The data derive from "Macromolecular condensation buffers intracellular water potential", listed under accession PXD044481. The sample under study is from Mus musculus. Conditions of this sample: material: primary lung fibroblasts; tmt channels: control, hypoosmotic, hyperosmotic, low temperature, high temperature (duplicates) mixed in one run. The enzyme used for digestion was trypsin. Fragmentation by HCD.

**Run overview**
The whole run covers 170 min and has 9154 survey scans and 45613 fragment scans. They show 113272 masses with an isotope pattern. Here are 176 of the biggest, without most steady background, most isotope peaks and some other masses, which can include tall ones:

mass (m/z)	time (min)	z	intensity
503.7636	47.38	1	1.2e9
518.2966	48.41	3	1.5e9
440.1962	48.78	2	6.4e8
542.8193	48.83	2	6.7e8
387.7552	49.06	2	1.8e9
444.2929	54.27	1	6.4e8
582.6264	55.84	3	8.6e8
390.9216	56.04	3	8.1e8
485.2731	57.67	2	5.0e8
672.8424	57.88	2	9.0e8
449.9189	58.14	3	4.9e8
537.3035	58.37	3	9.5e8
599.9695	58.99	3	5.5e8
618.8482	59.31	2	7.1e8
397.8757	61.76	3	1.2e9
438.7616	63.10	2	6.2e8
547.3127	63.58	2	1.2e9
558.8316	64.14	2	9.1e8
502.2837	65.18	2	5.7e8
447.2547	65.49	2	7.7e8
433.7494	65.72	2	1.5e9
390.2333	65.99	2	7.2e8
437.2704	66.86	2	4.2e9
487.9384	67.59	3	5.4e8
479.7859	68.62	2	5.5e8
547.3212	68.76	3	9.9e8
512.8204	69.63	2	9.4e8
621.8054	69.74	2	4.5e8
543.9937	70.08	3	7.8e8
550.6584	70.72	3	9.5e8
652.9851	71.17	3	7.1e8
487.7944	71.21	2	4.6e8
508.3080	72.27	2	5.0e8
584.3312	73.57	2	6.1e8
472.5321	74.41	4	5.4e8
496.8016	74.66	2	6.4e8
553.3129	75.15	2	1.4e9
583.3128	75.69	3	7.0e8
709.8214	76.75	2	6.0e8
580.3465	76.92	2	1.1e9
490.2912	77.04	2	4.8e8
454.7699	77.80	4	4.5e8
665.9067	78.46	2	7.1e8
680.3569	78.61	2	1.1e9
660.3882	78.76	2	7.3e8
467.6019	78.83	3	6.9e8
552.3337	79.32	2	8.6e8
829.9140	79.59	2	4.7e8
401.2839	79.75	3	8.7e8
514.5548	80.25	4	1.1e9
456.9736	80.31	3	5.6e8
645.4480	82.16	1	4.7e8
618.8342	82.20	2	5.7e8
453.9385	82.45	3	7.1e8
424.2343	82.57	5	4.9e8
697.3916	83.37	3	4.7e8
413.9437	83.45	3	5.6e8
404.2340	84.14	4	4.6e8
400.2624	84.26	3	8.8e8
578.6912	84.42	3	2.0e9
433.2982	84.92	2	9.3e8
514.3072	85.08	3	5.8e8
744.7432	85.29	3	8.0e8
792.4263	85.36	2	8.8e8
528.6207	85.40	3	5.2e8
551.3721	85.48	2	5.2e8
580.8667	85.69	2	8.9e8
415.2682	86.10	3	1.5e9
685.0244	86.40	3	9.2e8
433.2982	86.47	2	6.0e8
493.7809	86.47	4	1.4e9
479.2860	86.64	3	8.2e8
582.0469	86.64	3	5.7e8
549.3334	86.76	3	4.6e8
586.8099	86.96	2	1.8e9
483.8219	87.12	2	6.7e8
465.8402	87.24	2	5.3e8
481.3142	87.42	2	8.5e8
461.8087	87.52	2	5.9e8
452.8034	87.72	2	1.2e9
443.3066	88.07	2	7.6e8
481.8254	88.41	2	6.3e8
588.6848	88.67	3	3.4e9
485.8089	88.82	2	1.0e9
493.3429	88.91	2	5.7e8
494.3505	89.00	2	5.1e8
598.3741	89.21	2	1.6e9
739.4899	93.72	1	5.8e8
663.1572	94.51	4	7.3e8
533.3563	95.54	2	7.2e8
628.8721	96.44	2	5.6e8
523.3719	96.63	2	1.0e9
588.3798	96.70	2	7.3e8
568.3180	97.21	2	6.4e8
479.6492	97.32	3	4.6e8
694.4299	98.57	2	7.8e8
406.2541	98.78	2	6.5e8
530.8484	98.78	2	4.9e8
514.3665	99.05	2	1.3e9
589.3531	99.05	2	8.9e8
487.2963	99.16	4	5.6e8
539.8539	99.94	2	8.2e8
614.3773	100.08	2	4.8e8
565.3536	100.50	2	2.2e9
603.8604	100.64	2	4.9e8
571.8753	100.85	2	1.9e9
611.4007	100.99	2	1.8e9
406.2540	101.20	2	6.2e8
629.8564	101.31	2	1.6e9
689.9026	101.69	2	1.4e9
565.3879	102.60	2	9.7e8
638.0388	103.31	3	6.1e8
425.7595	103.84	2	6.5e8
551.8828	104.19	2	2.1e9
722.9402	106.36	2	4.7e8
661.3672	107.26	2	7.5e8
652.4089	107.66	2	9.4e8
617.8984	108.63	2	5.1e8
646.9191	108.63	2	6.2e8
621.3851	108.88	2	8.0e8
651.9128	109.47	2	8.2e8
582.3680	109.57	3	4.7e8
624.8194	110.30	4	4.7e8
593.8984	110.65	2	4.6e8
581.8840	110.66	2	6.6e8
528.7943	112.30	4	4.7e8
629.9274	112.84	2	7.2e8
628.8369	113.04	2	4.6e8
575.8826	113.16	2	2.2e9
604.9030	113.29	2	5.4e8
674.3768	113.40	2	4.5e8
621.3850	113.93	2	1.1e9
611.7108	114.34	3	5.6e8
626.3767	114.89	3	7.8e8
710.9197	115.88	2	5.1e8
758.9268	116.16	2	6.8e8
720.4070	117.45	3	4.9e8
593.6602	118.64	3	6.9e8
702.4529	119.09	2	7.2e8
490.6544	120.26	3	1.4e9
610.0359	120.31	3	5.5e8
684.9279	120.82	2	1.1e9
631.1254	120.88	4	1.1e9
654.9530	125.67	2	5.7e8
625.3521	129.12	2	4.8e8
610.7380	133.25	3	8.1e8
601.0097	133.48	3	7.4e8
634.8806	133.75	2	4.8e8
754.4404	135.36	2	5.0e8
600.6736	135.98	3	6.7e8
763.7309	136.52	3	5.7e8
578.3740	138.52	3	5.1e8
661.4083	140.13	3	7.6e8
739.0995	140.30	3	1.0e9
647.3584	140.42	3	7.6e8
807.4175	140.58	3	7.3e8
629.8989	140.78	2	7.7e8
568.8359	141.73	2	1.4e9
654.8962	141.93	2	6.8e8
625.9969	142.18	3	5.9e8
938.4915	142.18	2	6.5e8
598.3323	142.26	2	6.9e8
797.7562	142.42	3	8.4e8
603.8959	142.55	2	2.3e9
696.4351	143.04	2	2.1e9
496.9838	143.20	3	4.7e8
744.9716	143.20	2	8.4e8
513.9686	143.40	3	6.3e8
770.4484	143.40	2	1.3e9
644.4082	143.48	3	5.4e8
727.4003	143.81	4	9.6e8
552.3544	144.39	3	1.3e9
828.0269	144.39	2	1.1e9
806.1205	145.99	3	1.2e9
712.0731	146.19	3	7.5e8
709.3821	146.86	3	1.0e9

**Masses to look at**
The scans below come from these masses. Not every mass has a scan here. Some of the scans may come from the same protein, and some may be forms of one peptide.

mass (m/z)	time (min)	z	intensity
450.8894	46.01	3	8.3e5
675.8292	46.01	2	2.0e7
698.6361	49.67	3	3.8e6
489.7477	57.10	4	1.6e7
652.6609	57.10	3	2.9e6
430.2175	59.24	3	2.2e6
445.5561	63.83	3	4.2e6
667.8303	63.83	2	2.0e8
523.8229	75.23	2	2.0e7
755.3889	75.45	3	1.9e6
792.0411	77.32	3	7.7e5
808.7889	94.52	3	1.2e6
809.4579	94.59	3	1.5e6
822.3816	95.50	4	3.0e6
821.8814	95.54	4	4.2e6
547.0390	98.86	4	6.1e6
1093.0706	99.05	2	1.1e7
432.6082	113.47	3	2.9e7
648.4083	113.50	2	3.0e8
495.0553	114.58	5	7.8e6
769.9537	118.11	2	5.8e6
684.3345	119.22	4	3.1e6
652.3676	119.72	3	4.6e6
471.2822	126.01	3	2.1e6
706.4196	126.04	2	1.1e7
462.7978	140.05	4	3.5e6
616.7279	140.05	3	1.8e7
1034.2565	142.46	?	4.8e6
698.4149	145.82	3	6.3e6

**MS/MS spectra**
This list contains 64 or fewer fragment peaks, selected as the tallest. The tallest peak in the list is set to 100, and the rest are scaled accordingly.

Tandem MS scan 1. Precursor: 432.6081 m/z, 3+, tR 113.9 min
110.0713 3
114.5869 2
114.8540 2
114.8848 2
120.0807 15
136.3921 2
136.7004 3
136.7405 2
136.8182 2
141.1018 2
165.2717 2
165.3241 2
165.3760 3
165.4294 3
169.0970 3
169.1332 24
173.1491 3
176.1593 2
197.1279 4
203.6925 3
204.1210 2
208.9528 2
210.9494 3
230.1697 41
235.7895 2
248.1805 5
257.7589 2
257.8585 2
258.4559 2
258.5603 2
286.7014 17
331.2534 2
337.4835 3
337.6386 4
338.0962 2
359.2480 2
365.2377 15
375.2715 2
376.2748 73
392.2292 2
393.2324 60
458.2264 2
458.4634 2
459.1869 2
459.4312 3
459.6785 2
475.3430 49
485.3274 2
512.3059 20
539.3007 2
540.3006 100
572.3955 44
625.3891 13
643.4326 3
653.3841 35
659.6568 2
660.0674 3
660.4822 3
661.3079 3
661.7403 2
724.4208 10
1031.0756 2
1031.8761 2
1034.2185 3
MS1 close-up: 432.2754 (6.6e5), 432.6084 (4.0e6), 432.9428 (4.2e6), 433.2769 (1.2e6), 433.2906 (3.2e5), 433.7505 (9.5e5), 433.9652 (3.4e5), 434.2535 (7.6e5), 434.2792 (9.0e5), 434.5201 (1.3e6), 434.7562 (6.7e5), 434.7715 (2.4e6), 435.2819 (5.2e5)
Proposed peptides:
- [+229.1629]-YFIAPVK[+229.1629]: 0.99
Protein: Laminin subunit gamma-1 (Lamc1, P02468)
Labelled peaks: 120.0807 = immonium F | 141.1018 = int AP-CO | 169.0970 = int AP | 169.1332 = int PV-CO | 197.1279 = int PV | 230.1697 = intact tag | 286.7014 = y3++ | 359.2480 = y1-NH3 | 365.2377 = a1 | 376.2748 = y1 | 393.2324 = b1 | 475.3430 = y2 | 512.3059 = a2 | 540.3006 = b2 | 572.3955 = y3 | 625.3891 = a3 | 643.4326 = y4 | 653.3841 = b3 | 724.4208 = b4

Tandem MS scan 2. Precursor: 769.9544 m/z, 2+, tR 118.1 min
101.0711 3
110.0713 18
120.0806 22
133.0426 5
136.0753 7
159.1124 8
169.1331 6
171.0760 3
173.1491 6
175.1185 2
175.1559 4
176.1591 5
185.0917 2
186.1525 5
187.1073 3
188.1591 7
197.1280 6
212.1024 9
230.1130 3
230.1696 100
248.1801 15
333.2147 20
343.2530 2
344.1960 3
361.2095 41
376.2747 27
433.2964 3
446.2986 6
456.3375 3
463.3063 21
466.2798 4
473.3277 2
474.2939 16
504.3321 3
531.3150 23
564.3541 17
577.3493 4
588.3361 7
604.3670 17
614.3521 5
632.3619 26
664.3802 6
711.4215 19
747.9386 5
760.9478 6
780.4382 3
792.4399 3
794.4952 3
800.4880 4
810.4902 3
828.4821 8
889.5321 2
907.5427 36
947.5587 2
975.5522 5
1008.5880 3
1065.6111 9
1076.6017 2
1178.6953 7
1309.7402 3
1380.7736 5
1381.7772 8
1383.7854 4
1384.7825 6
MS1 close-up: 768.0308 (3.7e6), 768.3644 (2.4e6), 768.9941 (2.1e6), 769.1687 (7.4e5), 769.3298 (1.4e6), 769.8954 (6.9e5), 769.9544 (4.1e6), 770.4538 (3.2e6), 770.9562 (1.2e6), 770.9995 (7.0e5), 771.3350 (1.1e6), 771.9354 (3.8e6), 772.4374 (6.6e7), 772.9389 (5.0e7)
Proposed peptides:
- [+229.1629]-MLGTPVFTSK[+229.1629]: 0.99
Protein: Diphthine methyltransferase (Dph7, Q9CYU6)
Labelled peaks: 120.0806 = immonium F | 169.1331 = int PV-CO | 197.1280 = int PV | 230.1696 = intact tag | 333.2147 = a1 | 344.1960 = int PVF | 361.2095 = b1 | 376.2747 = y1 | 446.2986 = a2 | 463.3063 = y2 | 474.2939 = b2 | 531.3150 = b3 | 564.3541 = y3 | 604.3670 = a4 | 614.3521 = b4-H2O | 632.3619 = b4 | 711.4215 = y4 | 760.9478 = precursor-H2O++ | 800.4880 = a6 | 810.4902 = y5 | 828.4821 = b6 | 889.5321 = y6-H2O | 907.5427 = y6 | 947.5587 = a7 | 975.5522 = b7 | 1008.5880 = y7 | 1065.6111 = y8 | 1076.6017 = b8 | 1178.6953 = y9

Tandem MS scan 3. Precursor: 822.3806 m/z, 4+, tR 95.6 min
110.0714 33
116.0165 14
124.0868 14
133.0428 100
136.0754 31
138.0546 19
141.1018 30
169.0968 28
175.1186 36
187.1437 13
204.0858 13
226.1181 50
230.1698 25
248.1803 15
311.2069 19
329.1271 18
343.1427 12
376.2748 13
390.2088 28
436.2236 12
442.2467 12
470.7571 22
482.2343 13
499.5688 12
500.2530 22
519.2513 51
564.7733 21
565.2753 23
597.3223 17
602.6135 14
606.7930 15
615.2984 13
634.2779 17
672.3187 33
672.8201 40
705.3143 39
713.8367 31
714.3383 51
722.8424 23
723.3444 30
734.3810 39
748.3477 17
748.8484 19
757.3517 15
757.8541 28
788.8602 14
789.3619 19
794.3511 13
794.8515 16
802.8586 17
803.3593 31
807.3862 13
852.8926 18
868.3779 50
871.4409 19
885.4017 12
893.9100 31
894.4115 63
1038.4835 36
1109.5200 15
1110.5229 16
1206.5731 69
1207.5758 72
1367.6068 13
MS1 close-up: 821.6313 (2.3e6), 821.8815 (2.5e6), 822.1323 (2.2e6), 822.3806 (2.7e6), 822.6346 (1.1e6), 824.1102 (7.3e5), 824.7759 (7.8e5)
Proposed peptides:
- [+229.1629]-GFYHHQETNTC[+57.0215]VTLC[+57.0215]PAGLYADESQR selected as M+3: 0.90
- [+229.1629]-GFYHHQETN[+0.9840]TC[+57.0215]VTLC[+57.0215]PAGLYADESQR selected as M+2: 0.05
The extra dalton could be deamidation or an isotope peak.
Protein: Proprotein convertase subtilisin/kexin type 6 (Pcsk6, F6XJP7)
Labelled peaks, taking the likeliest candidate: 110.0714 = immonium H | 133.0428 = immonium C(cam) | 136.0754 = immonium Y | 141.1018 = int PA-CO | 169.0968 = int PA | 175.1186 = y1 | 226.1181 = int PAG | 230.1698 = intact tag | 329.1271 = int C[+57.0215]PA | 390.2088 = y3 | 436.2236 = b5++ | 482.2343 = b10+++ | 500.2530 = b6++ | 519.2513 = y4 | 564.7733 = b7++ | 565.2753 = b7++ iso1 | 597.3223 = b3 | 615.2984 = b8++ | 634.2779 = y5 | 672.3187 = b9++ | 672.8201 = b9++ iso1 | 705.3143 = y6 | 713.8367 = b10-H2O++ | 714.3383 = b10-H2O++ iso1 | 722.8424 = b10++ | 723.3444 = b10++ iso1 | 734.3810 = b4 | 794.3511 = b11-NH3++ | 794.8515 = b11-NH3++ iso1 | 802.8586 = b11++ | 803.3593 = b11++ iso1 | 868.3779 = y7 | 871.4409 = b5 | 893.9100 = b13-H2O++ | 894.4115 = b13-H2O++ iso1 | 1038.4835 = y9 | 1109.5200 = y10 | 1110.5229 = b7-H2O | 1206.5731 = y11 | 1207.5758 = y11 iso1

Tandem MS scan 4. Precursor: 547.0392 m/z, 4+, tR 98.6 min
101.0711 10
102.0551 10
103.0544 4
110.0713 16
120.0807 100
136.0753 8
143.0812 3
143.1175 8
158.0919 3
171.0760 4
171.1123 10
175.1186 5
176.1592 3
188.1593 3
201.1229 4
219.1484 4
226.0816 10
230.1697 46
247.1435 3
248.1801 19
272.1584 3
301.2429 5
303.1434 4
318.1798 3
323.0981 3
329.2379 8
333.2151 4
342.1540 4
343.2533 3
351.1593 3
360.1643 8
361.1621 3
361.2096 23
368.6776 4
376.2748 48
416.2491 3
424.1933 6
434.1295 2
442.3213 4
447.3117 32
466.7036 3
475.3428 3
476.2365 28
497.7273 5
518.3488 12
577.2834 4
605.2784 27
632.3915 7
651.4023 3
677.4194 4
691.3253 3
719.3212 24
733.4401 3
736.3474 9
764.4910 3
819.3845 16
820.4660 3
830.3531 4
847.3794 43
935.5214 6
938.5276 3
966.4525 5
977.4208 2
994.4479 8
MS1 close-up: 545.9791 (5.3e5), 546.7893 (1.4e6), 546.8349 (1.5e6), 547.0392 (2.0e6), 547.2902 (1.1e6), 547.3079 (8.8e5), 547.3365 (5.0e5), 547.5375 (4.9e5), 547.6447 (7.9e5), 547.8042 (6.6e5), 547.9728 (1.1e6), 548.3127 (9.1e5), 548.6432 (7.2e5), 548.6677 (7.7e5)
Proposed peptides: unassigned

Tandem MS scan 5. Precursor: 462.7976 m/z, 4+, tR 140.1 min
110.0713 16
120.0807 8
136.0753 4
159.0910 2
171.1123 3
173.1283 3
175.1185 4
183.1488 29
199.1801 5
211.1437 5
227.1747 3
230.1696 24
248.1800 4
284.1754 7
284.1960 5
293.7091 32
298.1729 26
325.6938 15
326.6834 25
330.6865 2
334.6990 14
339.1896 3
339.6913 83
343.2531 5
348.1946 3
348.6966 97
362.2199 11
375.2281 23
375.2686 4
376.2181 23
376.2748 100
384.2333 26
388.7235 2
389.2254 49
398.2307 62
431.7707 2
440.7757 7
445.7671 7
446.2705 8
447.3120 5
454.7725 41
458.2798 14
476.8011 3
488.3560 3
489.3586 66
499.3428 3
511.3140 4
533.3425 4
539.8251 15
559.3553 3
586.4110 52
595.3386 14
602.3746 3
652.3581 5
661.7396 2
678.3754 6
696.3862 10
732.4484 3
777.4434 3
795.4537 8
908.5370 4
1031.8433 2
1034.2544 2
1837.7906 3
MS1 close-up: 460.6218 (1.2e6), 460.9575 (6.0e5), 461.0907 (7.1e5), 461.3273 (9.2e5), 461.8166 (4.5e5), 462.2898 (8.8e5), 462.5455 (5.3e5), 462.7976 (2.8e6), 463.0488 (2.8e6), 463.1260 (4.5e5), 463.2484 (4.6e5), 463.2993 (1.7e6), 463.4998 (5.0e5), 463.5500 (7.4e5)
Proposed peptides:
- [+229.1629]-IDHTVLLGALPLK[+229.1629]: 0.99
Protein: Phosphatidylglycerophosphatase and protein-tyrosine phosphatase 1 (Ptpmt1, Q66GT5)
Labelled peaks: 110.0713 = immonium H | 171.1123 = int LG | 183.1488 = int LP-CO | 199.1801 = int LL-CO | 211.1437 = int LP | 227.1747 = int LL | 230.1696 = intact tag | 284.1960 = int LLG | 293.7091 = y3++ | 298.1729 = b3++ | 339.6913 = b4-H2O++ | 343.2531 = b1 | 348.6966 = b4++ | 376.2748 = y1 | 389.2254 = b5-H2O++ | 398.2307 = b5++ | 445.7671 = b6-H2O++ | 454.7725 = b6++ | 458.2798 = b2 | 489.3586 = y2 | 511.3140 = b7++ | 539.8251 = b8++ | 586.4110 = y3 | 595.3386 = b3 | 678.3754 = b4-H2O | 696.3862 = b4 | 777.4434 = b5-H2O | 795.4537 = b5 | 908.5370 = b6

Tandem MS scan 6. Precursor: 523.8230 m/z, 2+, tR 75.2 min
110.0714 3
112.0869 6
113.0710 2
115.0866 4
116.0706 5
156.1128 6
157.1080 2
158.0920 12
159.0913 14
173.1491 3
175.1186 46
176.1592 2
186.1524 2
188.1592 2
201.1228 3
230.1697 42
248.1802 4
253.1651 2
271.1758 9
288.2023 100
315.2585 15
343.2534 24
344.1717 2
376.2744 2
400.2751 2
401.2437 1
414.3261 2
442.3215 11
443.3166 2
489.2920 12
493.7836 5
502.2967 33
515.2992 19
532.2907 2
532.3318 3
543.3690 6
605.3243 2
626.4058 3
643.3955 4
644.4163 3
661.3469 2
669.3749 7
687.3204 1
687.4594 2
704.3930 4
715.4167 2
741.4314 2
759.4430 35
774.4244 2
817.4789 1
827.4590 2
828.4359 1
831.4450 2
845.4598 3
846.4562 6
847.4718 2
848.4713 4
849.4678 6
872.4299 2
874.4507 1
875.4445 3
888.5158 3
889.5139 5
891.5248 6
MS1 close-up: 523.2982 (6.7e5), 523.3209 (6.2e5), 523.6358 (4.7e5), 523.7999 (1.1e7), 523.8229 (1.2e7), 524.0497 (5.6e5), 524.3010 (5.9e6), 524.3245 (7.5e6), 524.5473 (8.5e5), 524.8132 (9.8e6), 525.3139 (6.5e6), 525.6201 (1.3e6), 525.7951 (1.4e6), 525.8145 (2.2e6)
Proposed peptides:
- [+229.1629]-IVTTDLR: 0.99
Protein: Proprotein convertase subtilisin/kexin type 6 (Pcsk6, F6XJP7)
Labelled peaks: 112.0869 = immonium R-NH3 | 157.1080 = y1-H2O | 158.0920 = y1-NH3 | 175.1186 = y1 | 201.1228 = int VT | 230.1697 = intact tag | 271.1758 = y2-NH3 | 288.2023 = y2 | 315.2585 = a1 | 343.2534 = b1 | 414.3261 = a2 | 442.3215 = b2 | 543.3690 = b3 | 605.3243 = y5 | 626.4058 = b4-H2O | 644.4163 = b4 | 704.3930 = y6 | 741.4314 = b5-H2O | 759.4430 = b5

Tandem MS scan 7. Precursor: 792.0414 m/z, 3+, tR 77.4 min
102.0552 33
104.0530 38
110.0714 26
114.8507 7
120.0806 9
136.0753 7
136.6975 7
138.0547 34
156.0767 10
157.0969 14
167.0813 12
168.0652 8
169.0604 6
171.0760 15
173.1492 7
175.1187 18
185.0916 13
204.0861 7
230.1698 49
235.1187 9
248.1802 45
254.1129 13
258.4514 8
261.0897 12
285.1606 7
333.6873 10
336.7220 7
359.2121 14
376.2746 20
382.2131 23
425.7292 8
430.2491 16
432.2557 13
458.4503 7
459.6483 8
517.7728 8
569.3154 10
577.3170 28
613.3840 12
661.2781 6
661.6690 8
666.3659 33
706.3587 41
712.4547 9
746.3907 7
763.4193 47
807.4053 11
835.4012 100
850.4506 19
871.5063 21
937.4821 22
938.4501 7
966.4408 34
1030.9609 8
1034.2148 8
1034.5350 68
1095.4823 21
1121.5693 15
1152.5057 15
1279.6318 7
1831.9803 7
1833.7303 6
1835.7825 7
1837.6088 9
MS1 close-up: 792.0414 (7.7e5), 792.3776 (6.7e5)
Proposed peptides:
- [+229.1629]-EAFEEMEGTSPSSPPHSVAR: 0.99
Protein: Tensin-1 (Tns1, E9Q0S6)
Labelled peaks: 102.0552 = immonium E | 104.0530 = immonium M | 110.0714 = immonium H | 120.0806 = immonium F | 157.0969 = int SP-CO | 167.0813 = int SP-H2O | 175.1187 = y1 | 185.0916 = int SP | 230.1698 = intact tag | 235.1187 = int PH | 261.0897 = int EM | 285.1606 = y5++ | 333.6873 = y6++ | 359.2121 = b1 | 382.2131 = y7++ | 425.7292 = y8++ | 430.2491 = b2 | 432.2557 = y4 | 517.7728 = y10++ | 569.3154 = y5 | 577.3170 = b3 | 666.3659 = y6 | 706.3587 = b4 | 746.3907 = y7-NH3 | 763.4193 = y7 | 807.4053 = a5 | 835.4012 = b5 | 850.4506 = y8 | 937.4821 = y9 | 938.4501 = a6 | 966.4408 = b6 | 1034.5350 = y10 | 1095.4823 = b7 | 1121.5693 = y11 | 1152.5057 = b8 | 1279.6318 = y13

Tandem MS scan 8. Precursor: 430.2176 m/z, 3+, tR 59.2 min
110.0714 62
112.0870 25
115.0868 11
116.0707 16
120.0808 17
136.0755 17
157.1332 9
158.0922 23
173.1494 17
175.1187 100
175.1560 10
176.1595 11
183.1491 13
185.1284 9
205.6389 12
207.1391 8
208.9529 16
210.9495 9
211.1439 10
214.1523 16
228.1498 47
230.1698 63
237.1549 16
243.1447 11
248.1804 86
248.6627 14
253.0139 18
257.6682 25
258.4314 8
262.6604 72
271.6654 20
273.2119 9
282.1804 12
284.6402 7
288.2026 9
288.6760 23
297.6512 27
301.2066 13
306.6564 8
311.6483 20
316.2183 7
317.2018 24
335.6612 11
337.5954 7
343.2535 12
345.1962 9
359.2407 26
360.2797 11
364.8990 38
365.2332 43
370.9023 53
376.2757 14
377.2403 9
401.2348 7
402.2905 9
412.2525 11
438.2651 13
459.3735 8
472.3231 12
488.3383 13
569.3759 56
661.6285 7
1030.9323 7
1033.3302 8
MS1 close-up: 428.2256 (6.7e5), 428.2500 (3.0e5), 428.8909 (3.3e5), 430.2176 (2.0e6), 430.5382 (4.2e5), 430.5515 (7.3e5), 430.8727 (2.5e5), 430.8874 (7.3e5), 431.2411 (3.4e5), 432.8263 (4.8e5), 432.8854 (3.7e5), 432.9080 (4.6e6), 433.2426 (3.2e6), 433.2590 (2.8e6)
Proposed peptides: not identified

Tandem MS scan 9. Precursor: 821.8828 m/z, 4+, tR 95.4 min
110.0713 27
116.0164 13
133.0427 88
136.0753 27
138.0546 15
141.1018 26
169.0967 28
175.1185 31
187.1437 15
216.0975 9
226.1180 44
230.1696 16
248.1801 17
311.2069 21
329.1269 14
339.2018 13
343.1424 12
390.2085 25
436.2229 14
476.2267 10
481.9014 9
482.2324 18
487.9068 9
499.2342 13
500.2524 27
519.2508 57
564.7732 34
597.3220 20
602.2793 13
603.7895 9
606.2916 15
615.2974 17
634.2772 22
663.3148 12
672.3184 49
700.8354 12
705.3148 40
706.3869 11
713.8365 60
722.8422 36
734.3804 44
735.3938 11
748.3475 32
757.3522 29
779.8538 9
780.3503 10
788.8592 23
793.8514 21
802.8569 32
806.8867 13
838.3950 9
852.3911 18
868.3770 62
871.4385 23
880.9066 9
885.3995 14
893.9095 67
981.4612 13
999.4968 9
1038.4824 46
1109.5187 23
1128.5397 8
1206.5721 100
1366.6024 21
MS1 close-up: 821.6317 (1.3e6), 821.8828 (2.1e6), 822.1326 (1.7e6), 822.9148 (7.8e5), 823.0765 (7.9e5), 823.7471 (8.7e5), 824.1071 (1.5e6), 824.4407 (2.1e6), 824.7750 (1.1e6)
Proposed peptides:
- [+229.1629]-GFYHHQETNTC[+57.0215]VTLC[+57.0215]PAGLYADESQR selected as M+1: 0.99
Protein: Proprotein convertase subtilisin/kexin type 6 (Pcsk6, F6XJP7)
Labelled peaks: 110.0713 = immonium H | 133.0427 = immonium C(cam) | 136.0753 = immonium Y | 141.1018 = int PA-CO | 169.0967 = int PA | 175.1185 = y1 | 216.0975 = int TN | 226.1180 = int PAG | 230.1696 = intact tag | 329.1269 = int C[+57.0215]PA | 339.2018 = int PAGL | 390.2085 = y3 | 436.2229 = b5++ | 482.2324 = b10+++ | 500.2524 = b6++ | 519.2508 = y4 | 564.7732 = b7++ | 597.3220 = b3 | 602.2793 = b13+++ | 603.7895 = y11++ | 606.2916 = b8-H2O++ | 615.2974 = b8++ | 634.2772 = y5 | 663.3148 = b9-H2O++ | 672.3184 = b9++ | 705.3148 = y6 | 706.3869 = a4 | 713.8365 = b10-H2O++ | 722.8422 = b10++ | 734.3804 = b4 | 793.8514 = b11-H2O++ | 802.8569 = b11++ | 852.3911 = b12++ | 868.3770 = y7 | 871.4385 = b5 | 893.9095 = b13-H2O++ | 981.4612 = y8 | 999.4968 = b6 | 1038.4824 = y9 | 1109.5187 = y10 | 1128.5397 = b7 | 1206.5721 = y11 | 1366.6024 = y12

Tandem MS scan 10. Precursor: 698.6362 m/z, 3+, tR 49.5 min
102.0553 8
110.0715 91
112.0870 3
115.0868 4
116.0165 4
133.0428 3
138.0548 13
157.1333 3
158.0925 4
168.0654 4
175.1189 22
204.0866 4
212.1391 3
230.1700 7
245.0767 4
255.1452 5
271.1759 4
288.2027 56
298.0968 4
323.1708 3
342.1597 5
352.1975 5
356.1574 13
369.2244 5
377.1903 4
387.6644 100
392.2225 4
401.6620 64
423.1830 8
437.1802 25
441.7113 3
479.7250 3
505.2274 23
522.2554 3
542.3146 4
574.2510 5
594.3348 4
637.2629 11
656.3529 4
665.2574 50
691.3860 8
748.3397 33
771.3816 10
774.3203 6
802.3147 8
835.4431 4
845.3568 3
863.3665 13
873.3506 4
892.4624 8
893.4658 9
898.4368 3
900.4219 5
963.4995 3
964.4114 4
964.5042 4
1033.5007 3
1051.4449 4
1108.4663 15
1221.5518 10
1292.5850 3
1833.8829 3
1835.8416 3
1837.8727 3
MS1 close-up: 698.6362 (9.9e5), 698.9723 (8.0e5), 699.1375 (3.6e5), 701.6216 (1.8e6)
Proposed peptides:
- [+229.1629]-C[+57.0215]DC[+57.0215]HALGSTN[+0.9840]GQC[+57.0215]DIR: 0.99
Protein: Laminin subunit gamma-1 (Lamc1, P02468)
Labelled peaks: 110.0715 = immonium H | 112.0870 = immonium R-NH3 | 133.0428 = immonium C(cam) | 158.0925 = y1-NH3 | 175.1189 = y1 | 230.1700 = intact tag | 271.1759 = y2-NH3 | 288.2027 = y2 | 298.0968 = int C[+57.0215]H | 401.6620 = b4++ | 423.1830 = y7-H2O++ | 437.1802 = b5++ | 505.2274 = b2 | 637.2629 = a3 | 665.2574 = b3 | 748.3397 = y6 | 774.3203 = a4 | 802.3147 = b4 | 845.3568 = y7-H2O | 863.3665 = y7 | 873.3506 = b5 | 964.4114 = y8 | 1051.4449 = y9 | 1108.4663 = y10 | 1221.5518 = y11 | 1292.5850 = y12

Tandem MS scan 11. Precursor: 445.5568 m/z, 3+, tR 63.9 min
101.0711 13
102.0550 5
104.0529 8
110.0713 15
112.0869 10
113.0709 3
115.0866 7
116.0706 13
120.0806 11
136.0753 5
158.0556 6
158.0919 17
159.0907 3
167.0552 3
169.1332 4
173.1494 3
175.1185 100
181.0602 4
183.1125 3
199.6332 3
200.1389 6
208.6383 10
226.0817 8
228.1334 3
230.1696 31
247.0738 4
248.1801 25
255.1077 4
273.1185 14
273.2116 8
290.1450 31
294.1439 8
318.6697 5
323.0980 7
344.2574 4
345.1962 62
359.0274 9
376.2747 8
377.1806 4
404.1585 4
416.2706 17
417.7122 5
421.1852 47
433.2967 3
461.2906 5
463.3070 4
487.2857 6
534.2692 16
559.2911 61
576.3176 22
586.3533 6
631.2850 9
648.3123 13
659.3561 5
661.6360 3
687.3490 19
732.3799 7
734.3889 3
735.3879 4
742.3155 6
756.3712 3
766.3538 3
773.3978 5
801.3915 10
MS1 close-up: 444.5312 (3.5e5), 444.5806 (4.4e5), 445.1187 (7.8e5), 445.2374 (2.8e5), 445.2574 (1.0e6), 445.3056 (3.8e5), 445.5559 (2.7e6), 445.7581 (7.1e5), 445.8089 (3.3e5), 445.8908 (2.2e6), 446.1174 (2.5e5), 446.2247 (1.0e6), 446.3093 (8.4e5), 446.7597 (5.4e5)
Proposed peptides:
- [+229.1629]-DVDQNLMDR: 0.99
Protein: Laminin subunit gamma-1 (Lamc1, P02468)
Labelled peaks: 101.0711 = immonium Q | 104.0529 = immonium M | 112.0869 = immonium R-NH3 | 158.0919 = y1-NH3 | 175.1185 = y1 | 200.1389 = int NL-CO | 228.1334 = int NL | 230.1696 = intact tag | 247.0738 = int MD | 273.1185 = y2-NH3 | 290.1450 = y2 | 345.1962 = b1 | 404.1585 = y3-NH3 | 416.2706 = a2 | 421.1852 = y3 | 534.2692 = y4 | 559.2911 = b3 | 631.2850 = y5-NH3 | 648.3123 = y5 | 659.3561 = a4 | 687.3490 = b4 | 773.3978 = a5 | 801.3915 = b5

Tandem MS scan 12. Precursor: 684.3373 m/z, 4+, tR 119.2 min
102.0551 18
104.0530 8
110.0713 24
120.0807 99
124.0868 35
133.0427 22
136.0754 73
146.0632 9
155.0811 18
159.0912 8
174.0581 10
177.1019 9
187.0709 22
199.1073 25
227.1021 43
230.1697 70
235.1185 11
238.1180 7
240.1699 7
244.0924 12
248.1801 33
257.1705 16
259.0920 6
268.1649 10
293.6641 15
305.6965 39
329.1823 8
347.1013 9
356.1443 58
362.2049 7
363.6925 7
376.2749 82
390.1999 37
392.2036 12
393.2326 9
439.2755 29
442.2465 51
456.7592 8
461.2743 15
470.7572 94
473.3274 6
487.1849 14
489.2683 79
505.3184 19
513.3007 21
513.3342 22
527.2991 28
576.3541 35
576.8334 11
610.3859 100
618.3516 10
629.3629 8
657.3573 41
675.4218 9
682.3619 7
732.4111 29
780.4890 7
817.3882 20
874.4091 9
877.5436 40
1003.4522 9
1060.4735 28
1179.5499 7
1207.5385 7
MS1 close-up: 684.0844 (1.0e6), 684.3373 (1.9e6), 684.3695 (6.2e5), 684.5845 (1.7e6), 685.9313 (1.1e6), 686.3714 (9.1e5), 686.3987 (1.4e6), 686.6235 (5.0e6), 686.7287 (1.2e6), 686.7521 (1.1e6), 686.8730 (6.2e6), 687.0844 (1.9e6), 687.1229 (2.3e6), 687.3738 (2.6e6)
Proposed peptides:
- [+229.1629]-C[+57.0215]VPAC[+57.0215]GEGFYPEEMPGLPHK[+229.1629] selected as M+1: 0.99
Protein: Proprotein convertase subtilisin/kexin type 6 (Pcsk6, F6XJP7)
Labelled peaks: 102.0551 = immonium E | 104.0530 = immonium M | 110.0713 = immonium H | 120.0807 = immonium F | 133.0427 = immonium C(cam) | 136.0754 = immonium Y | 155.0811 = int PG | 187.0709 = int GE | 199.1073 = int PE-CO | 227.1021 = int PE | 230.1697 = intact tag | 235.1185 = int PH | 244.0924 = int GEG | 257.1705 = y2++ | 259.0920 = int EE | 268.1649 = int VPA | 305.6965 = y3++ | 347.1013 = int C[+57.0215]GE | 356.1443 = int PEE | 362.2049 = a1 | 376.2749 = y1 | 390.1999 = b1 | 439.2755 = y6++ | 461.2743 = a2 | 487.1849 = int PEEM | 489.2683 = b2 | 513.3342 = y2 | 610.3859 = y3 | 629.3629 = a4 | 657.3573 = b4 | 682.3619 = y10++ | 780.4890 = y5 | 817.3882 = b5 | 874.4091 = b6 | 877.5436 = y6 | 1003.4522 = b7 | 1060.4735 = b8 | 1179.5499 = a9 | 1207.5385 = b9

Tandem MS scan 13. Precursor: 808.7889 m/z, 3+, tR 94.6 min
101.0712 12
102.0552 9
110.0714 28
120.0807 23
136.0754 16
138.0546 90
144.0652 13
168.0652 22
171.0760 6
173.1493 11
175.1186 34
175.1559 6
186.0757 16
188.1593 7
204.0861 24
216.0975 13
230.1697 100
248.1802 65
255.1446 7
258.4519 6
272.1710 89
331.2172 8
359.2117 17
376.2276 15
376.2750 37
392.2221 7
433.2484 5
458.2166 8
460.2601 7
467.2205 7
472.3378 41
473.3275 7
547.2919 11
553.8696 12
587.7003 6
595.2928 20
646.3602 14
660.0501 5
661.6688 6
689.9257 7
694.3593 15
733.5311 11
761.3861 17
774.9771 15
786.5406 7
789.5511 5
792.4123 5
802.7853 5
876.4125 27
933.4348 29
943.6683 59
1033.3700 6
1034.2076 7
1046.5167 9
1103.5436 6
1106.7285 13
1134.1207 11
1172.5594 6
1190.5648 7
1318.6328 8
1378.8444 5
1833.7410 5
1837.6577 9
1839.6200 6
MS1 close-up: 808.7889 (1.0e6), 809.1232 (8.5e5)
Proposed peptides:
- [+229.1629]-ETSVDDGLGSQYPLK[+229.1629]K[+229.1629]: 0.99
Protein: Nuclear factor of activated T-cells, cytoplasmic 3 (Nfatc3, P97305)
Labelled peaks: 101.0712 = immonium Q | 102.0552 = immonium E | 136.0754 = immonium Y | 230.1697 = intact tag | 331.2172 = a1 | 359.2117 = b1 | 376.2750 = y1 | 460.2601 = b2 | 472.3378 = y4++ | 547.2919 = b3 | 553.8696 = y5++ | 646.3602 = b4 | 689.9257 = y8++ | 733.5311 = y2 | 761.3861 = b5 | 774.9771 = y10++ | 802.7853 = precursor-H2O+++ | 876.4125 = b6 | 933.4348 = b7 | 943.6683 = y4 | 1046.5167 = b8 | 1103.5436 = b9 | 1106.7285 = y5 | 1172.5594 = b10-H2O | 1190.5648 = b10 | 1318.6328 = b11 | 1378.8444 = y8

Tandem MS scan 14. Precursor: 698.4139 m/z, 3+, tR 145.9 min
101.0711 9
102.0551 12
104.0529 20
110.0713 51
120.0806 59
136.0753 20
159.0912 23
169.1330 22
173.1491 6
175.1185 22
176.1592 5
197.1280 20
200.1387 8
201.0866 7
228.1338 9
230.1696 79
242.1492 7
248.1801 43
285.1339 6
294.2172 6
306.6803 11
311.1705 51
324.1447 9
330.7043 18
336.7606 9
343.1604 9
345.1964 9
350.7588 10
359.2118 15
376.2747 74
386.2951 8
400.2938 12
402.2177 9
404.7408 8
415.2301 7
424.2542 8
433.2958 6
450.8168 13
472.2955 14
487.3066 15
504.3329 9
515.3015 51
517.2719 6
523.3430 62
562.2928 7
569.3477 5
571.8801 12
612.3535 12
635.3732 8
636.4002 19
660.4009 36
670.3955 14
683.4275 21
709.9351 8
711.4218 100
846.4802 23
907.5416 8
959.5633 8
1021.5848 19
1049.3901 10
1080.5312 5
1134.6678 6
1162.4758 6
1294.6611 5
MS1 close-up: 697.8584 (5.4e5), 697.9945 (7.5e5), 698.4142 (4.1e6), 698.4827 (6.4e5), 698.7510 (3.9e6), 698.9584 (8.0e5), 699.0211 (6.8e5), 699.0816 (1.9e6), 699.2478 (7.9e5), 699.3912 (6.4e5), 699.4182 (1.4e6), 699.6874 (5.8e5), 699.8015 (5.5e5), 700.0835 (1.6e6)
Proposed peptides:
- [+229.1629]-DGLPVPVNIIWHFK[+229.1629]: 0.99
Protein: Polypeptide N-acetylgalactosaminyltransferase 4 (Galnt4, O08832)
Labelled peaks: 110.0713 = immonium H | 120.0806 = immonium F | 159.0912 = immonium W | 169.1330 = int PV-CO | 197.1280 = int PV | 200.1387 = int NI-CO | 228.1338 = int NI | 230.1696 = intact tag | 285.1339 = int HF | 311.1705 = int PVN | 324.1447 = int WH | 330.7043 = y3++ | 345.1964 = b1 | 376.2747 = y1 | 402.2177 = b2 | 415.2301 = y4-NH3++ | 424.2542 = int PVNI | 487.3066 = a3 | 515.3015 = b3 | 523.3430 = y2 | 612.3535 = b4 | 660.4009 = y3 | 683.4275 = a5 | 711.4218 = b5 | 846.4802 = y4 | 907.5416 = b7 | 959.5633 = y5 | 1021.5848 = b8 | 1134.6678 = b9

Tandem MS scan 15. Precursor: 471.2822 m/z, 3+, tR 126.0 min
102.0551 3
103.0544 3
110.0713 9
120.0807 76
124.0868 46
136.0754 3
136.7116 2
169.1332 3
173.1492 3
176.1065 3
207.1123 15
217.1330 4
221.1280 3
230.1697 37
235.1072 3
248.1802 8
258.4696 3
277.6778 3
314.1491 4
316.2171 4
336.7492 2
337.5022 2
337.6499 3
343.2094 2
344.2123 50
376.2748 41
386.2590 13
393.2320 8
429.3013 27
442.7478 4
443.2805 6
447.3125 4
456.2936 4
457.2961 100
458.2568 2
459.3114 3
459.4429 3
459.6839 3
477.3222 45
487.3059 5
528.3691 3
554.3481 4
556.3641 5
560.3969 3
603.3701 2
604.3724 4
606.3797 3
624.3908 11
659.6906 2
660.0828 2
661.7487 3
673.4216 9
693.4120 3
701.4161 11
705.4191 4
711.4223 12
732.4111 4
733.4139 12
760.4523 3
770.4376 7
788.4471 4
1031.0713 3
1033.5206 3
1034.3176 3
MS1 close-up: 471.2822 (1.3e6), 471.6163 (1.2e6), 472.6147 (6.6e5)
Proposed peptides:
- [+229.1629]-NLPFSFTK[+229.1629]: 0.99
Protein: Erbin (Erbin, Q80TH2) (or a close relative)
Labelled peaks: 120.0807 = immonium F | 207.1123 = int FS-CO | 230.1697 = intact tag | 235.1072 = int FS | 316.2171 = a1 | 344.2123 = b1 | 376.2748 = y1 | 429.3013 = a2 | 457.2961 = b2 | 459.3114 = y2-H2O | 477.3222 = y2 | 554.3481 = b3 | 606.3797 = y3-H2O | 624.3908 = y3 | 673.4216 = a4 | 693.4120 = y4-H2O | 701.4161 = b4 | 711.4223 = y4 | 760.4523 = a5 | 770.4376 = b5-H2O | 788.4471 = b5

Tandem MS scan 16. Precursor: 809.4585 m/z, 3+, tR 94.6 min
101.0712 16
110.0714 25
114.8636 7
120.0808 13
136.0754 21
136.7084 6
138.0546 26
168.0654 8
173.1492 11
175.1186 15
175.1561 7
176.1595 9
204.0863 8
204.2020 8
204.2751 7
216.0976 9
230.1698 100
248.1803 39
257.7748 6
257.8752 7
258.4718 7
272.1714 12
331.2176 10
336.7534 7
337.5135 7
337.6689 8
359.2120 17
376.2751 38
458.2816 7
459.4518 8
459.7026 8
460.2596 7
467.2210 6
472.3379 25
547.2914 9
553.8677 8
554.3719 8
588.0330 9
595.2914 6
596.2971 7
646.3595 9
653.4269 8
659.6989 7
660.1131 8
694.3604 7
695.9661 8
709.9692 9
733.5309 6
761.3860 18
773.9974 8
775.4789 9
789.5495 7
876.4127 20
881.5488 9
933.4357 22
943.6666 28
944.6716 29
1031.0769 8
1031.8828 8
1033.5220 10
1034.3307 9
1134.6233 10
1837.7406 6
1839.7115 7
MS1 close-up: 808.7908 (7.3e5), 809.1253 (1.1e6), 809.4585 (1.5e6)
Proposed peptides:
- [+229.1629]-ETSVDDGLGSQYPLK[+229.1629]K[+229.1629] selected as M+2: 0.98
Protein: Nuclear factor of activated T-cells, cytoplasmic 3 (Nfatc3, P97305)
Labelled peaks: 101.0712 = immonium Q | 136.0754 = immonium Y | 230.1698 = intact tag | 331.2176 = a1 | 359.2120 = b1 | 376.2751 = y1 | 460.2596 = b2 | 472.3379 = y4++ | 547.2914 = b3 | 553.8677 = y5++ | 554.3719 = y5++ iso1 | 646.3595 = b4 | 733.5309 = y2 | 761.3860 = b5 | 876.4127 = b6 | 933.4357 = b7 | 943.6666 = y4 | 944.6716 = y4 iso1

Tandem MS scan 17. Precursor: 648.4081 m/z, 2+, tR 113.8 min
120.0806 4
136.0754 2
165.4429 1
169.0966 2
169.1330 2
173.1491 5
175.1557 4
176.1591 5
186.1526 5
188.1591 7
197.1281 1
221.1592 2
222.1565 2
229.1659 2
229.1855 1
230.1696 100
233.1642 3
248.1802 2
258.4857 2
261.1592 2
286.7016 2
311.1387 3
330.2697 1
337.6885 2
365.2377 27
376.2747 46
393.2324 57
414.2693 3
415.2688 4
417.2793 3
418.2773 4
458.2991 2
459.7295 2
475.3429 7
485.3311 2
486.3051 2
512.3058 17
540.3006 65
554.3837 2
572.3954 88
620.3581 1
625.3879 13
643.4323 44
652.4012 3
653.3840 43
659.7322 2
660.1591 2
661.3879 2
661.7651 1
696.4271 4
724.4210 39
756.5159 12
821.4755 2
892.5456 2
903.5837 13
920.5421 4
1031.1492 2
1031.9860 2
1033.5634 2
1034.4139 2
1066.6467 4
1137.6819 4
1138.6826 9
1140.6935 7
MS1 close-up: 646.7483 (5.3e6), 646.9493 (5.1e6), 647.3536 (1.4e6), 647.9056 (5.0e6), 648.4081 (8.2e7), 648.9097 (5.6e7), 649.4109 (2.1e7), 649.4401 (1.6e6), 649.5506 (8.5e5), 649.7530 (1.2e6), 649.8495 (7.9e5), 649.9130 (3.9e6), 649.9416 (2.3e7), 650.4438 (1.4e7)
The same neutral mass as scan 1, in a different charge state and at about the same time. Shared peaks include that scan's b1, b2, b3, b4, y1, y2, y3 and y4.
Proposed peptides:
- [+229.1629]-YFIAPVK[+229.1629]: 0.99
Protein: Laminin subunit gamma-1 (Lamc1, P02468)
Labelled peaks: 120.0806 = immonium F | 136.0754 = immonium Y | 169.0966 = int AP | 169.1330 = int PV-CO | 197.1281 = int PV | 230.1696 = intact tag | 233.1642 = int FI-CO | 261.1592 = int FI | 365.2377 = a1 | 376.2747 = y1 | 393.2324 = b1 | 475.3429 = y2 | 512.3058 = a2 | 540.3006 = b2 | 554.3837 = y3-H2O | 572.3954 = y3 | 625.3879 = a3 | 643.4323 = y4 | 653.3840 = b3 | 696.4271 = a4 | 724.4210 = b4 | 756.5159 = y5 | 821.4755 = b5 | 892.5456 = a6 | 903.5837 = y6 | 920.5421 = b6

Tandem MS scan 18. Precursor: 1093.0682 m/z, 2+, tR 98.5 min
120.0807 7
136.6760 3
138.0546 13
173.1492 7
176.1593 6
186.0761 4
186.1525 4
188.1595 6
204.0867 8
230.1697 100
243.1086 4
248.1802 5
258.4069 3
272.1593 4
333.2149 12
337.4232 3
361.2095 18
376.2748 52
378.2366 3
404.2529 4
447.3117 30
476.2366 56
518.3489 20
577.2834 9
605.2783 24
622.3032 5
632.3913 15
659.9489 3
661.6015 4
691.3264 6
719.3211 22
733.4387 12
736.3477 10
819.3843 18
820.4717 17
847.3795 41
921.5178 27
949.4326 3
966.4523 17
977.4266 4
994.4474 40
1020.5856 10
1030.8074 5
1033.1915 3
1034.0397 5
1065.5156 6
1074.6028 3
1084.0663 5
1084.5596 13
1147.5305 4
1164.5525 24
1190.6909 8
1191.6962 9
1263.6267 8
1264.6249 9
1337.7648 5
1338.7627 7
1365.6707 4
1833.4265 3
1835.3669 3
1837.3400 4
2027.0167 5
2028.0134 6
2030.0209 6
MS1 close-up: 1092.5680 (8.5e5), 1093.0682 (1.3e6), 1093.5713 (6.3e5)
Proposed peptides: no confident match

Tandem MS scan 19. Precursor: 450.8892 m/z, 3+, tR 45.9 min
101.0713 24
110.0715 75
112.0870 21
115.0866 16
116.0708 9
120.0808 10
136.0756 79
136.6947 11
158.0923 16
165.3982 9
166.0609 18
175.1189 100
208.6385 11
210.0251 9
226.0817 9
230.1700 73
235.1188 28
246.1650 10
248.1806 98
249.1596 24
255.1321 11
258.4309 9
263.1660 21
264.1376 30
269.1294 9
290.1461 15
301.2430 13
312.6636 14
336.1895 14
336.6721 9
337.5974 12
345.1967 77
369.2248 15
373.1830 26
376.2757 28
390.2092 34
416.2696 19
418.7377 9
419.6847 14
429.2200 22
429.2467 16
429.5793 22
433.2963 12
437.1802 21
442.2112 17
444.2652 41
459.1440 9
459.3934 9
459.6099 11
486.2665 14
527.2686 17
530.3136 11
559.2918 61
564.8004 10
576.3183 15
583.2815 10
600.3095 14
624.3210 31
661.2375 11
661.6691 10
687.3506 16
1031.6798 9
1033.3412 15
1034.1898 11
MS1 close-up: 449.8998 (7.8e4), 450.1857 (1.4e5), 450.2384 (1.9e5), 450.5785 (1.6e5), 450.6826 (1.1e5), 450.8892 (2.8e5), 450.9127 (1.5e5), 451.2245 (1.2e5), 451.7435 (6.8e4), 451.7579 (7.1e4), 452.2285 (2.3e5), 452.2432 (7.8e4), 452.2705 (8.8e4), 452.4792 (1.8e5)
Compared with scan 11, the neutral mass is about 16.00 Da heavier. Shared peaks include scan 11's b1, b3, b4, y1 and y2. Moved by the same mass: that scan's y3 to 437.1802.
Proposed peptides:
- [+229.1629]-DVDQNLM[+15.9949]DR: 0.99
Protein: Laminin subunit gamma-1 (Lamc1, P02468)
Labelled peaks: 101.0713 = immonium Q | 112.0870 = immonium R-NH3 | 158.0923 = y1-NH3 | 175.1189 = y1 | 230.1700 = intact tag | 290.1461 = y2 | 345.1967 = b1 | 373.1830 = y3-CH4SO | 416.2696 = a2 | 437.1802 = y3 | 444.2652 = b2 | 486.2665 = y4-CH4SO | 559.2918 = b3 | 600.3095 = y5-CH4SO | 687.3506 = b4

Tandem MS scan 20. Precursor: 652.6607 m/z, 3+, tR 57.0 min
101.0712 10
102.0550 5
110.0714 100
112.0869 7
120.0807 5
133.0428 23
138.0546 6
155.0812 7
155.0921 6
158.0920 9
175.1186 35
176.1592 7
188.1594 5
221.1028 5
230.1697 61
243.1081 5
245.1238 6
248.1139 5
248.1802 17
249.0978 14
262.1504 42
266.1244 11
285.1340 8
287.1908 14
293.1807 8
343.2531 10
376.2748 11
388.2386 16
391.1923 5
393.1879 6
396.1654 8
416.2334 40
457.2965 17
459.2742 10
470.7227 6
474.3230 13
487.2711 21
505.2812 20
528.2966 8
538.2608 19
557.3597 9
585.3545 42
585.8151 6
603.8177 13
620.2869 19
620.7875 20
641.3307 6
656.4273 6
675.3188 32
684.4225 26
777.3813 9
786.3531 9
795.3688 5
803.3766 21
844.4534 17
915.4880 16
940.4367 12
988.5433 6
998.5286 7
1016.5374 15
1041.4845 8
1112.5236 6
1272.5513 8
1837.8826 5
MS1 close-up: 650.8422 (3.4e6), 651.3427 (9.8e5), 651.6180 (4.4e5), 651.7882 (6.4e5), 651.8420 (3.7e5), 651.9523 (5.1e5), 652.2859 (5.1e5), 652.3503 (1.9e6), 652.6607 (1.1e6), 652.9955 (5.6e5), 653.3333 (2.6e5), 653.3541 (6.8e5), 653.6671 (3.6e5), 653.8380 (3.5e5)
Proposed peptides:
- [+229.1629]-LNQVC[+57.0215]ATHQHFESR: 0.99
Protein: Unconventional myosin-Ib (Myo1b, P46735)
Labelled peaks: 101.0712 = immonium Q | 102.0550 = immonium E | 110.0714 = immonium H | 112.0869 = immonium R-NH3 | 120.0807 = immonium F | 133.0428 = immonium C(cam) | 158.0920 = y1-NH3 | 175.1186 = y1 | 230.1697 = intact tag | 243.1081 = int NQ | 245.1238 = y2-NH3 | 262.1504 = y2 | 266.1244 = int HQ | 285.1340 = int HF | 343.2531 = b1 | 391.1923 = y3 | 393.1879 = y6-H2O++ | 457.2965 = b2 | 470.7227 = y7++ | 538.2608 = y4 | 557.3597 = a3 | 585.3545 = b3 | 641.3307 = b9++ | 656.4273 = a4 | 675.3188 = y5 | 684.4225 = b4 | 786.3531 = y6-NH3 | 803.3766 = y6 | 844.4534 = b5 | 915.4880 = b6 | 940.4367 = y7 | 988.5433 = a7 | 998.5286 = b7-H2O | 1016.5374 = b7 | 1041.4845 = y8 | 1112.5236 = y9 | 1272.5513 = y10

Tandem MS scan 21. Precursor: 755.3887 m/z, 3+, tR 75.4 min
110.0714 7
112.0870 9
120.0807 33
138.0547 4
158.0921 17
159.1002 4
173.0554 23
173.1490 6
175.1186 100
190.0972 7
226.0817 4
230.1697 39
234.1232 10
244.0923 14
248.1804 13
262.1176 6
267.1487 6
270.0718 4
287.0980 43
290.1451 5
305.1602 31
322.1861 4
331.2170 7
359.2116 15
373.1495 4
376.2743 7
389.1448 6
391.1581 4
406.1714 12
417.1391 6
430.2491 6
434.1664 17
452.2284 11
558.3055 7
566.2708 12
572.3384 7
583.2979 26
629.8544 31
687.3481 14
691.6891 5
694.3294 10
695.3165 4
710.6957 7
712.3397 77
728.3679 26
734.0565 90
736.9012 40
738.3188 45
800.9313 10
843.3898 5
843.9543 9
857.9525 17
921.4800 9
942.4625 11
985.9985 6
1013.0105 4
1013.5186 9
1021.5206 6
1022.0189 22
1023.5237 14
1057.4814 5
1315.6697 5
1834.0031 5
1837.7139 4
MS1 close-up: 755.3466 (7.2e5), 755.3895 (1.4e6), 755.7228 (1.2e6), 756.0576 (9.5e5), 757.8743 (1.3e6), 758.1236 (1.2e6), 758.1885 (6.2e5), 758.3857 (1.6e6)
Proposed peptides:
- [+229.1629]-EAQEVK[+229.1629]DVDQNLM[+15.9949]DR: 0.99
Protein: Laminin subunit gamma-1 (Lamc1, P02468)
Labelled peaks: 112.0870 = immonium R-NH3 | 158.0921 = y1-NH3 | 175.1186 = y1 | 230.1697 = intact tag | 290.1451 = y2 | 331.2170 = a1 | 359.2116 = b1 | 430.2491 = b2 | 558.3055 = b3 | 572.3384 = b6++ | 629.8544 = b7++ | 687.3481 = b4 | 728.3679 = y6-CH4SO | 734.0565 = precursor-CH4SO+++ | 736.9012 = b9++ | 800.9313 = b10++ | 843.3898 = y7-CH4SO | 857.9525 = b11++ | 942.4625 = y8-CH4SO | 1057.4814 = y9-CH4SO

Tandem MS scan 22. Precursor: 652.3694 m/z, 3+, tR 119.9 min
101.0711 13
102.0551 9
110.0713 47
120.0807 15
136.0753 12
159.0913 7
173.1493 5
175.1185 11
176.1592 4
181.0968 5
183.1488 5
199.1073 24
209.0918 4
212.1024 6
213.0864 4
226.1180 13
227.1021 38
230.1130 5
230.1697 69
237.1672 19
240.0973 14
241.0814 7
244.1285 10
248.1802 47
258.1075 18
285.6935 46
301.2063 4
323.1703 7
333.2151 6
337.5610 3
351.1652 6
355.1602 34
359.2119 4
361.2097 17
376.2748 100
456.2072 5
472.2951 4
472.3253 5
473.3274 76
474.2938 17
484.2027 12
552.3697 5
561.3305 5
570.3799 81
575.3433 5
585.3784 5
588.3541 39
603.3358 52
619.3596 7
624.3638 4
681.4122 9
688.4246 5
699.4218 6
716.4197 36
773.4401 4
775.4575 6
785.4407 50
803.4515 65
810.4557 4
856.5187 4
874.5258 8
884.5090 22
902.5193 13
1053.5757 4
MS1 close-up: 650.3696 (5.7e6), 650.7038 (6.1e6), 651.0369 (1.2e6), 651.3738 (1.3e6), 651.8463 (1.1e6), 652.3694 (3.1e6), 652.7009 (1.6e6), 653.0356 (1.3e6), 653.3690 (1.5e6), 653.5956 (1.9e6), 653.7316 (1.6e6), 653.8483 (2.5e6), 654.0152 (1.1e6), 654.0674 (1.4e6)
Proposed peptides:
- [+229.1629]-MLELSVPEQEPPK[+229.1629]: 0.99
Protein: Proprotein convertase subtilisin/kexin type 6 (Pcsk6, F6XJP7)
Labelled peaks: 101.0711 = immonium Q | 102.0551 = immonium E | 199.1073 = int PE-CO | 209.0918 = int PE-H2O | 227.1021 = int PE | 230.1130 = int EQ-CO | 230.1697 = intact tag | 237.1672 = y2++ | 240.0973 = int EQ-H2O | 258.1075 = int EQ | 285.6935 = y3++ | 333.2151 = a1 | 355.1602 = int PEQ | 361.2097 = b1 | 376.2748 = y1 | 473.3274 = y2 | 474.2938 = b2 | 484.2027 = int PEQE | 552.3697 = y3-H2O | 570.3799 = y3 | 575.3433 = a3 | 603.3358 = b3 | 681.4122 = y4-H2O | 688.4246 = a4 | 699.4218 = y4 | 716.4197 = b4 | 775.4575 = a5 | 785.4407 = b5-H2O | 803.4515 = b5 | 810.4557 = y5-NH3 | 874.5258 = a6 | 884.5090 = b6-H2O | 902.5193 = b6 | 1053.5757 = y7

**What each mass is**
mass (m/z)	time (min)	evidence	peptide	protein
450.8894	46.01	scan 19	[+229.1629]-DVDQNLM[+15.9949]DR	Lamc1
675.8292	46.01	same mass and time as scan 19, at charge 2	[+229.1629]-DVDQNLM[+15.9949]DR	Lamc1
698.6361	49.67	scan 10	[+229.1629]-C[+57.0215]DC[+57.0215]HALGSTN[+0.9840]GQC[+57.0215]DIR	Lamc1
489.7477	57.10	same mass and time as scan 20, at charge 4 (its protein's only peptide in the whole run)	[+229.1629]-LNQVC[+57.0215]ATHQHFESR	Myo1b (rests on one peptide)
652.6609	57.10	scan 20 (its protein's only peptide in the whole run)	[+229.1629]-LNQVC[+57.0215]ATHQHFESR	Myo1b (rests on one peptide)
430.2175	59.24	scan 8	not assigned	-
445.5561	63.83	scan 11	[+229.1629]-DVDQNLMDR	Lamc1
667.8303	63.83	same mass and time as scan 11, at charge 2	[+229.1629]-DVDQNLMDR	Lamc1
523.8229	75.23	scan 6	[+229.1629]-IVTTDLR	Pcsk6
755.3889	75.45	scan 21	[+229.1629]-EAQEVK[+229.1629]DVDQNLM[+15.9949]DR	Lamc1
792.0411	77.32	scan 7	[+229.1629]-EAFEEMEGTSPSSPPHSVAR	Tns1
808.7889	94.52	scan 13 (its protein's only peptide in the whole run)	[+229.1629]-ETSVDDGLGSQYPLK[+229.1629]K[+229.1629]	Nfatc3 (rests on one peptide)
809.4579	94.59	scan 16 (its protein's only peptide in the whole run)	[+229.1629]-ETSVDDGLGSQYPLK[+229.1629]K[+229.1629] selected as M+2	Nfatc3 (rests on one peptide)
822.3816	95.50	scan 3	[+229.1629]-GFYHHQETNTC[+57.0215]VTLC[+57.0215]PAGLYADESQR selected as M+3	Pcsk6
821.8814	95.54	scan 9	[+229.1629]-GFYHHQETNTC[+57.0215]VTLC[+57.0215]PAGLYADESQR selected as M+1	Pcsk6
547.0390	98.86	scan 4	not assigned	-
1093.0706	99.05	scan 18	not assigned	-
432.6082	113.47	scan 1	[+229.1629]-YFIAPVK[+229.1629]	Lamc1
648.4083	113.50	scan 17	[+229.1629]-YFIAPVK[+229.1629]	Lamc1
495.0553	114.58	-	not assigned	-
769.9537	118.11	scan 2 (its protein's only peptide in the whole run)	[+229.1629]-MLGTPVFTSK[+229.1629]	Dph7 (rests on one peptide)
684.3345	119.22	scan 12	[+229.1629]-C[+57.0215]VPAC[+57.0215]GEGFYPEEMPGLPHK[+229.1629] selected as M+1	Pcsk6
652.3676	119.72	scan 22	[+229.1629]-MLELSVPEQEPPK[+229.1629]	Pcsk6
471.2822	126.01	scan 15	[+229.1629]-NLPFSFTK[+229.1629]	Erbin (or a close relative)
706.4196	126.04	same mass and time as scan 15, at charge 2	[+229.1629]-NLPFSFTK[+229.1629]	Erbin (or a close relative)
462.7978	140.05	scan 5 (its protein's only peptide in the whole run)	[+229.1629]-IDHTVLLGALPLK[+229.1629]	Ptpmt1 (rests on one peptide)
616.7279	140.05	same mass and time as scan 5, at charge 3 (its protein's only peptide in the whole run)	[+229.1629]-IDHTVLLGALPLK[+229.1629]	Ptpmt1 (rests on one peptide)
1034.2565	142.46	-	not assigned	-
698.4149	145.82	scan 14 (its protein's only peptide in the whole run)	[+229.1629]-DGLPVPVNIIWHFK[+229.1629]	Galnt4 (rests on one peptide)

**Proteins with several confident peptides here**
- Scans 1, 10, 11, 17, 19 and 21: 4 peptides of Laminin subunit gamma-1 (Lamc1, P02468). These scans cover residues 556-562, 933-948 and 1086-1100 of its 1607 residues.
- Scans 3, 6, 9, 12 and 22: 4 peptides of Proprotein convertase subtilisin/kexin type 6 (Pcsk6, F6XJP7). These scans cover residues 393-399, 639-651, 760-785 and 867-886 of its 959 residues.